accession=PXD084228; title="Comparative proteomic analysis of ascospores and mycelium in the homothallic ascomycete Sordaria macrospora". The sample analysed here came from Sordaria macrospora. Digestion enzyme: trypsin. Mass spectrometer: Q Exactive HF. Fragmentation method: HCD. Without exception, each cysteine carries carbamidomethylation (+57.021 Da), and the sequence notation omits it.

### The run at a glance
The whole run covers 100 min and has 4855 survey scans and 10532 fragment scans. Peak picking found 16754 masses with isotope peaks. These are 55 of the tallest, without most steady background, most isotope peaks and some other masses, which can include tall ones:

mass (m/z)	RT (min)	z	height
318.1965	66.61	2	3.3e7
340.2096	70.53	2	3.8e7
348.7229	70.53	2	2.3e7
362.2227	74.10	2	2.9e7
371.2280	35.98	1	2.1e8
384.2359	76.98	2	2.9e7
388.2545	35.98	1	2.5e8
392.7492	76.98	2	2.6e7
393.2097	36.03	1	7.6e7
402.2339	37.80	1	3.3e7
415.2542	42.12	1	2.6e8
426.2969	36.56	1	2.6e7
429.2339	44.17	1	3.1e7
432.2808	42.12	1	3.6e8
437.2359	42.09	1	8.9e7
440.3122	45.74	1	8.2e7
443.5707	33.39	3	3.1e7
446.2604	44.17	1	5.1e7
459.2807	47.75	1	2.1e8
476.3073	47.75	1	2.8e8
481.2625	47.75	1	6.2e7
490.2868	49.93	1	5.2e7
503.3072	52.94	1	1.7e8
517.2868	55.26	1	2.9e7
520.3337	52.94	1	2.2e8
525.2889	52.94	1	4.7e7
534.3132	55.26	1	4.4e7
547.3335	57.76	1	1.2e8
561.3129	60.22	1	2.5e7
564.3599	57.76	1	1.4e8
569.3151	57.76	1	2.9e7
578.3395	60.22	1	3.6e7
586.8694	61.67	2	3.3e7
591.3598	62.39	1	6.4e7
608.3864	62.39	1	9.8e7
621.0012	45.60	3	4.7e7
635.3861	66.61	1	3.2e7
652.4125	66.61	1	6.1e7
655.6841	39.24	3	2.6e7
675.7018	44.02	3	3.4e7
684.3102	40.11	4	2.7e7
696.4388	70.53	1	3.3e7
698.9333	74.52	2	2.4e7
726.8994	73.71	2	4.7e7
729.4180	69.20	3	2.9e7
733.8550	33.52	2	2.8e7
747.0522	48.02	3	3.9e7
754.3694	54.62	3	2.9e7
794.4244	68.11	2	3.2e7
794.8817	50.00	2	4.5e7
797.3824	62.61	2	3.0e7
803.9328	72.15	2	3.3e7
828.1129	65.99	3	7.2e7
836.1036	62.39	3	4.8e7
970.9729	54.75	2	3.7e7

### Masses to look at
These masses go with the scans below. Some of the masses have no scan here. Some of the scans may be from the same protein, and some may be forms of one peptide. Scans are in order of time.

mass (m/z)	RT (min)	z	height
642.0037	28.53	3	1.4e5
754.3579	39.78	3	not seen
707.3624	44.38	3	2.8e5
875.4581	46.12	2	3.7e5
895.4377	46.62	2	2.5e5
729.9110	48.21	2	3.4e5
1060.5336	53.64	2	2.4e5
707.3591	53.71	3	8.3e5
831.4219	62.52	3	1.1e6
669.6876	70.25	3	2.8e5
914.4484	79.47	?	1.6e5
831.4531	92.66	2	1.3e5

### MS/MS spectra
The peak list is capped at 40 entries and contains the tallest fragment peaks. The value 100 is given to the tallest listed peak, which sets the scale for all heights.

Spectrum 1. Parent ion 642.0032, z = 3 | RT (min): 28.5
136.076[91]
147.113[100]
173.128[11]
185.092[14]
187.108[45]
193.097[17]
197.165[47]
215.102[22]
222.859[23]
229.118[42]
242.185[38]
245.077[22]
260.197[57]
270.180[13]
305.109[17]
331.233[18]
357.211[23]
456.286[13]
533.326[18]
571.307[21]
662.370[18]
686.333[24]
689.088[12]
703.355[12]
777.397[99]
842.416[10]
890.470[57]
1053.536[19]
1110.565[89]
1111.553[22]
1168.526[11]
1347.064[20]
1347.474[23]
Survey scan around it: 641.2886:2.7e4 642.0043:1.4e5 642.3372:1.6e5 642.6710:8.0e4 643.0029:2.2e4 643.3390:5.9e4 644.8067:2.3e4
Fragment annotation:
| m/z | ion |
|---|---|
| 147.113 | y1 |
| 260.197 | y2 |
| 331.233 | y3 |
| 533.326 | y5 |
| 662.370 | y6 |
| 777.397 | y7 |
| 890.470 | y8 |
| 1053.536 | y9 |
| 1110.565 | y10 |
| 242.185 | b2 |
| 357.211 | b3 |
| 456.286 | b4 |
| 571.307 | b5 |
| 686.333 | b6 |
| 187.108 | DV-CO internal |
| 215.102 | DV internal |
| 229.118 | LD internal |
| 245.077 | DE internal |
| 136.076 | imm Y |
Proposed sequence: KLDVDDKGYIDETTAIK - firm, 99%
From: Fimbrin (SMACR_06170, A0A8S8ZRL9)

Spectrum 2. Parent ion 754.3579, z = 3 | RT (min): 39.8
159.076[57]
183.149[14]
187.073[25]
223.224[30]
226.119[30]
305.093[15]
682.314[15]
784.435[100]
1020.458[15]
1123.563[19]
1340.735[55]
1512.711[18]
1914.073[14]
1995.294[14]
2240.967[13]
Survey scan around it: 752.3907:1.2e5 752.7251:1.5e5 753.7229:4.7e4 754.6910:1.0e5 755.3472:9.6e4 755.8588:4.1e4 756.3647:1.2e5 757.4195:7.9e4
Fragment annotation:
| m/z | ion |
|---|---|
| 784.435 | y7 |
| 1123.563 | y10 |
| 187.073 | b2 |
| 159.076 | a2 |
| 226.119 | PQ internal |
Proposed sequence: DAEGYTIPQYSHDPIAEAQR - tentative, 60%; or other - tentative, 40%
From: MHD domain-containing protein (SMACR_08954, A0A8S8ZF11), if the peptide is right

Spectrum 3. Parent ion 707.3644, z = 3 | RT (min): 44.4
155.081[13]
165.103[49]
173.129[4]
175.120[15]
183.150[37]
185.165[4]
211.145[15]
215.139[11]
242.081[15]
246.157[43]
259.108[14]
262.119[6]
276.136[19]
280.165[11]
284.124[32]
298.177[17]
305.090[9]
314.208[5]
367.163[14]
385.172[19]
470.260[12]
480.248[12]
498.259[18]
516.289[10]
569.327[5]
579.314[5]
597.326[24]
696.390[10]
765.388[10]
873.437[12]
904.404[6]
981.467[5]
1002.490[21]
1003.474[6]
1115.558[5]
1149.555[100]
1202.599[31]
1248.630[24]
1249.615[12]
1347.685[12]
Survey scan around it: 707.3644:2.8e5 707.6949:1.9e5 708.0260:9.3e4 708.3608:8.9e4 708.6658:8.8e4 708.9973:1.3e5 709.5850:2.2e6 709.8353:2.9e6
Fragment annotation:
| m/z | ion |
|---|---|
| 175.120 | y1 |
| 246.157 | y2 |
| 765.388 | y6 |
| 981.467 | y8 |
| 1149.555 | y10 |
| 1248.630 | y11 |
| 1347.685 | y12 |
| 276.136 | b2 |
| 259.108 | b2-NH3 |
| 284.124 | PGE internal |
| 314.208 | TLV internal |
| 385.172 | PGET internal |
| 498.259 | PGETL internal |
| 597.326 | PGETLV internal |
Proposed sequence: FQPGETLVVPATDKEFDAR - good, 90%
From: Piwi domain-containing protein (SMACR_03832, A0A8S8ZHQ1)

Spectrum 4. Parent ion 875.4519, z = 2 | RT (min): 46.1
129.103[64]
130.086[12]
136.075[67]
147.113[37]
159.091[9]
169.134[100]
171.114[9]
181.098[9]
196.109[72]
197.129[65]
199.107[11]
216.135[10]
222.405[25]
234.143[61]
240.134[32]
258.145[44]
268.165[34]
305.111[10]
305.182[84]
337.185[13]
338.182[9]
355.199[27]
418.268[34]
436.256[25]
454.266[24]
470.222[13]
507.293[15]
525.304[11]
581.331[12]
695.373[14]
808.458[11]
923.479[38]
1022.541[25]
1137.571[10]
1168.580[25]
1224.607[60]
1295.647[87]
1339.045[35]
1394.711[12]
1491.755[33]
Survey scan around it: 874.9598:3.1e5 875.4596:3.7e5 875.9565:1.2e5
Fragment annotation: -
Proposed sequence: no peptide assigned

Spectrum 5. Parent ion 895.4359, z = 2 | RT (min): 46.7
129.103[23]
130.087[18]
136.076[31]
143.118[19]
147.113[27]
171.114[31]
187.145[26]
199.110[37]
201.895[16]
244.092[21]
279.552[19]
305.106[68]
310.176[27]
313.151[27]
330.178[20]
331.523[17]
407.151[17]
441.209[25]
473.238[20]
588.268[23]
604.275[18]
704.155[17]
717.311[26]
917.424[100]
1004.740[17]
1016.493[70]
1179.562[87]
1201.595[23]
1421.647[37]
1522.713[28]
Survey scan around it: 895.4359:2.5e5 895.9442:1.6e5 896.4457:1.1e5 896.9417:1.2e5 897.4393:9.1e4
Fragment annotation:
| m/z | ion |
|---|---|
| 147.113 | y1 |
| 310.176 | y2 |
| 473.238 | y3 |
| 588.268 | y4 |
| 717.311 | y5 |
| 917.424 | y7 |
| 1016.493 | y8 |
| 1179.562 | y9 |
| 1421.647 | y11 |
| 1522.713 | y12 |
| 171.114 | b2 |
| 129.103 | y1-H2O |
| 130.087 | y1-NH3 |
| 143.118 | a2 |
| 199.110 | PT internal |
| 313.151 | PTN internal |
| 441.209 | PTNQ internal |
| 604.275 | PTNQY internal |
| 136.076 | imm Y |
Proposed sequence: GLPTNQYVTVEDYYK - firm, 99%
From: Piwi domain-containing protein (SMACR_03832, A0A8S8ZHQ1)

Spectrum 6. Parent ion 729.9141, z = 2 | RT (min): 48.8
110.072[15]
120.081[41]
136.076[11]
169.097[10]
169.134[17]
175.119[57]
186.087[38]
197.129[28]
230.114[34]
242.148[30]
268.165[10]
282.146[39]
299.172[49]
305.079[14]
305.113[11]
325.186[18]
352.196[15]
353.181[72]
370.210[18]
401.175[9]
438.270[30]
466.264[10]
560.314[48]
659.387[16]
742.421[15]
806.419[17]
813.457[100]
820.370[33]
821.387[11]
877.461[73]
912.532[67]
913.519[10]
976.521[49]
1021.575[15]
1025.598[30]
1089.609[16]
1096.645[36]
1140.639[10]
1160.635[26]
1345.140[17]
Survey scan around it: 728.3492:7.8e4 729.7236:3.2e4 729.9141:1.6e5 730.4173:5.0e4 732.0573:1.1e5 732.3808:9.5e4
Fragment annotation: -
Proposed sequence: unassigned

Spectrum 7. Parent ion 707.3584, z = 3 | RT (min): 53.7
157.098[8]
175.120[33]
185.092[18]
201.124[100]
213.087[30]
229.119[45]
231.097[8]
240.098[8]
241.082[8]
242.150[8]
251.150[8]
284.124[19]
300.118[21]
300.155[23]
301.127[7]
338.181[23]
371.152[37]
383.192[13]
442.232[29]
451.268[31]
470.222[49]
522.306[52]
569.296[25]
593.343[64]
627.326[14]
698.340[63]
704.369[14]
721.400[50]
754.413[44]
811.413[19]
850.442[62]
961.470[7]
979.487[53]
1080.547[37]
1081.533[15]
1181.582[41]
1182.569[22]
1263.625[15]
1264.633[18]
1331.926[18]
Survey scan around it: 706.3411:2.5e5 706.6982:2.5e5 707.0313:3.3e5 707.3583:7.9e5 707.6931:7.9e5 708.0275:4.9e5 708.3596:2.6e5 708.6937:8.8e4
Fragment annotation:
| m/z | ion |
|---|---|
| 175.120 | y1 |
| 338.181 | y2 |
| 451.268 | y3 |
| 522.306 | y4 |
| 593.343 | y5 |
| 721.400 | y6 |
| 850.442 | y7 |
| 979.487 | y8 |
| 1080.547 | y9 |
| 1181.582 | y10 |
| 185.092 | b2 |
| 300.118 | b3 |
| 371.152 | b4 |
| 470.222 | b5 |
| 569.296 | b6 |
| 698.340 | b7 |
| 811.413 | b8 |
| 704.369 | y6-NH3 |
| 961.470 | y8-H2O |
| 157.098 | a2 |
| 442.232 | a5 |
| 201.124 | VE-CO internal |
| 213.087 | PD internal |
| 229.119 | VE internal |
| 231.097 | TE internal |
| 242.150 | IQ internal |
| 284.124 | PDA internal |
| 383.192 | PDAV internal |
Proposed sequence: SPDAVVEIQTTEEQAALYR - firm, 99%
From: Peroxisomal hydratase-dehydrogenase-epimerase (SMACR_09269, A0A8S8ZHD1)

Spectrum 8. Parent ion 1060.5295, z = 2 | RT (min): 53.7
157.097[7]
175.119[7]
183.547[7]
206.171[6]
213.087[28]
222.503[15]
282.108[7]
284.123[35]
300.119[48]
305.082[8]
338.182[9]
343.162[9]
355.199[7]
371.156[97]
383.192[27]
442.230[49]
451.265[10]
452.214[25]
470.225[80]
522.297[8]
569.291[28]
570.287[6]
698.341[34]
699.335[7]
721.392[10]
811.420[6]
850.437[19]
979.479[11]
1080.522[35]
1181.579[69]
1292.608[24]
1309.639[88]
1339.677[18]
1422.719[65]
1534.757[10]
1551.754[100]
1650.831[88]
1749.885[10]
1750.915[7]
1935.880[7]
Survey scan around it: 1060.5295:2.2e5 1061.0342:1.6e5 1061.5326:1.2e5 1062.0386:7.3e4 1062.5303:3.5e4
Same neutral mass as scan 7, at another charge and at about the same time. Recurring here: that scan's y2, y3, y4, y6, y7, y8, y9 and y10.
Fragment annotation:
| m/z | ion |
|---|---|
| 175.119 | y1 |
| 338.182 | y2 |
| 451.265 | y3 |
| 522.297 | y4 |
| 721.392 | y6 |
| 850.437 | y7 |
| 979.479 | y8 |
| 1080.522 | y9 |
| 1181.579 | y10 |
| 1309.639 | y11 |
| 1422.719 | y12 |
| 1551.754 | y13 |
| 1650.831 | y14 |
| 1749.885 | y15 |
| 300.119 | b3 |
| 371.156 | b4 |
| 470.225 | b5 |
| 569.291 | b6 |
| 698.341 | b7 |
| 811.420 | b8 |
| 1292.608 | y11-NH3 |
| 1534.757 | y13-NH3 |
| 282.108 | b3-H2O |
| 452.214 | b5-H2O |
| 157.097 | a2 |
| 343.162 | a4 |
| 442.230 | a5 |
| 213.087 | PD internal |
| 284.123 | PDA internal |
| 383.192 | PDAV internal |
Proposed sequence: SPDAVVEIQTTEEQAALYR - firm, 99%
From: Peroxisomal hydratase-dehydrogenase-epimerase (SMACR_09269, A0A8S8ZHD1)

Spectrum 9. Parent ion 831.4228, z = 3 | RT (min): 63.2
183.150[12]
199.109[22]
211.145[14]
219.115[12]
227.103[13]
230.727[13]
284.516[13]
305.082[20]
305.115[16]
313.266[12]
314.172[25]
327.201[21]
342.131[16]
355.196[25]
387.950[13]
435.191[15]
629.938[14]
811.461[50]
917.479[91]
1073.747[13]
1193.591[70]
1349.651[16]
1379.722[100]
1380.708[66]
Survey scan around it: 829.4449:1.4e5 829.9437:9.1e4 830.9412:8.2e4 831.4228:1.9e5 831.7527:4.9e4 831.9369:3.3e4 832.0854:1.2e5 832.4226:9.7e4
Fragment annotation: -
Proposed sequence: unassigned

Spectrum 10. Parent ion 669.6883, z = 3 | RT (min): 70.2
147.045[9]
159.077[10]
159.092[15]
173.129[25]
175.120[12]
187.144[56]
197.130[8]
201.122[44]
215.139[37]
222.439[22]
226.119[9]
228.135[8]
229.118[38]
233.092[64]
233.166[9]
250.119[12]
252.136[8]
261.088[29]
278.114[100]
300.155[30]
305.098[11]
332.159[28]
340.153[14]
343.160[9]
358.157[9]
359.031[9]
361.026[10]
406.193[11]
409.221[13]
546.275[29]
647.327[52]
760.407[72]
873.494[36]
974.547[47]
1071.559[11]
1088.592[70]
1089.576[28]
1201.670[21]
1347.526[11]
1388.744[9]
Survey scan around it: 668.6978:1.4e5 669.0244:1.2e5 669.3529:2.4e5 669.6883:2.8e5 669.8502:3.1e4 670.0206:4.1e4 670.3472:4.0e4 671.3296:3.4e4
Fragment annotation:
| m/z | ion |
|---|---|
| 175.120 | y1 |
| 409.221 | y3 |
| 546.275 | y4 |
| 647.327 | y5 |
| 760.407 | y6 |
| 873.494 | y7 |
| 974.547 | y8 |
| 1088.592 | y9 |
| 1201.670 | y10 |
| 278.114 | b2 |
| 1071.559 | y9-NH3 |
| 261.088 | b2-NH3 |
| 250.119 | a2 |
| 187.144 | TI-CO internal |
| 197.130 | TI-H2O internal |
| 201.122 | VE-CO internal |
| 215.139 | TI internal |
| 228.135 | LN internal |
| 229.118 | VE internal |
| 300.155 | LDA internal |
| 343.160 | NVE internal |
Proposed sequence: YNVELDALNTIITHYAR isolated at M+1 - firm, 99%
From: Piwi domain-containing protein (SMACR_03832, A0A8S8ZHQ1)

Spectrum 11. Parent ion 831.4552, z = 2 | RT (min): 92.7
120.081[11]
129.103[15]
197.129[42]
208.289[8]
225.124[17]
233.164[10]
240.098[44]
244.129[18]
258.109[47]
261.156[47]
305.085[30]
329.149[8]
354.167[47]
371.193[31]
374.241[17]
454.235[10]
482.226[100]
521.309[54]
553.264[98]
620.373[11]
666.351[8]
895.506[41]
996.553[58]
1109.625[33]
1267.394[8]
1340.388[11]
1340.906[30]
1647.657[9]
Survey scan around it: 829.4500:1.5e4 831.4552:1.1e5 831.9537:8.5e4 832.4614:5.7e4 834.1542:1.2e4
Fragment annotation:
| m/z | ion |
|---|---|
| 261.156 | y2 |
| 374.241 | y3 |
| 521.309 | y4 |
| 620.373 | y5 |
| 895.506 | y8 |
| 996.553 | y9 |
| 225.124 | b2 |
| 354.167 | b3 |
| 482.226 | b4 |
| 553.264 | b5 |
| 666.351 | b6 |
| 129.103 | y1-H2O |
| 244.129 | y2-NH3 |
| 197.129 | a2 |
| 240.098 | EQ-H2O internal |
| 258.109 | EQ internal |
| 329.149 | EQA internal |
| 371.193 | IEQ internal |
| 120.081 | imm F |
Proposed sequence: [-17.0265]-QIEQALTGFAVFLNK - firm, 99%
From: Piwi domain-containing protein (SMACR_03832, A0A8S8ZHQ1)

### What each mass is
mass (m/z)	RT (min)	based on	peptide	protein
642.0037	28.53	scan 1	KLDVDDKGYIDETTAIK	Fimbrin (A0A8S8ZRL9)
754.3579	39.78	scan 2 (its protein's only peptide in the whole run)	DAEGYTIPQYSHDPIAEAQR (uncertain)	MHD domain-containing protein (A0A8S8ZF11), if the peptide is right (rests on one peptide)
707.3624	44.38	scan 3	FQPGETLVVPATDKEFDAR	Piwi domain-containing protein (A0A8S8ZHQ1)
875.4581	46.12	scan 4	no label	-
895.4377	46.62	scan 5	GLPTNQYVTVEDYYK	Piwi domain-containing protein (A0A8S8ZHQ1)
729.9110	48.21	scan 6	no label	-
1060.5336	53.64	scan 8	SPDAVVEIQTTEEQAALYR	Peroxisomal hydratase-dehydrogenase-epimerase (A0A8S8ZHD1)
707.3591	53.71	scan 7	SPDAVVEIQTTEEQAALYR	Peroxisomal hydratase-dehydrogenase-epimerase (A0A8S8ZHD1)
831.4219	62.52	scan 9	no label	-
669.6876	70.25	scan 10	YNVELDALNTIITHYAR isolated at M+1	Piwi domain-containing protein (A0A8S8ZHQ1)
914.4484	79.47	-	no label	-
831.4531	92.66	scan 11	[-17.0265]-QIEQALTGFAVFLNK	Piwi domain-containing protein (A0A8S8ZHQ1)

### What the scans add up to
- Scans 3, 5, 10 and 11: 4 peptides of Piwi domain-containing protein (SMACR_03832, A0A8S8ZHQ1). These scans cover residues 296-312, 491-505, 660-674 and 683-701 of its 1067 residues.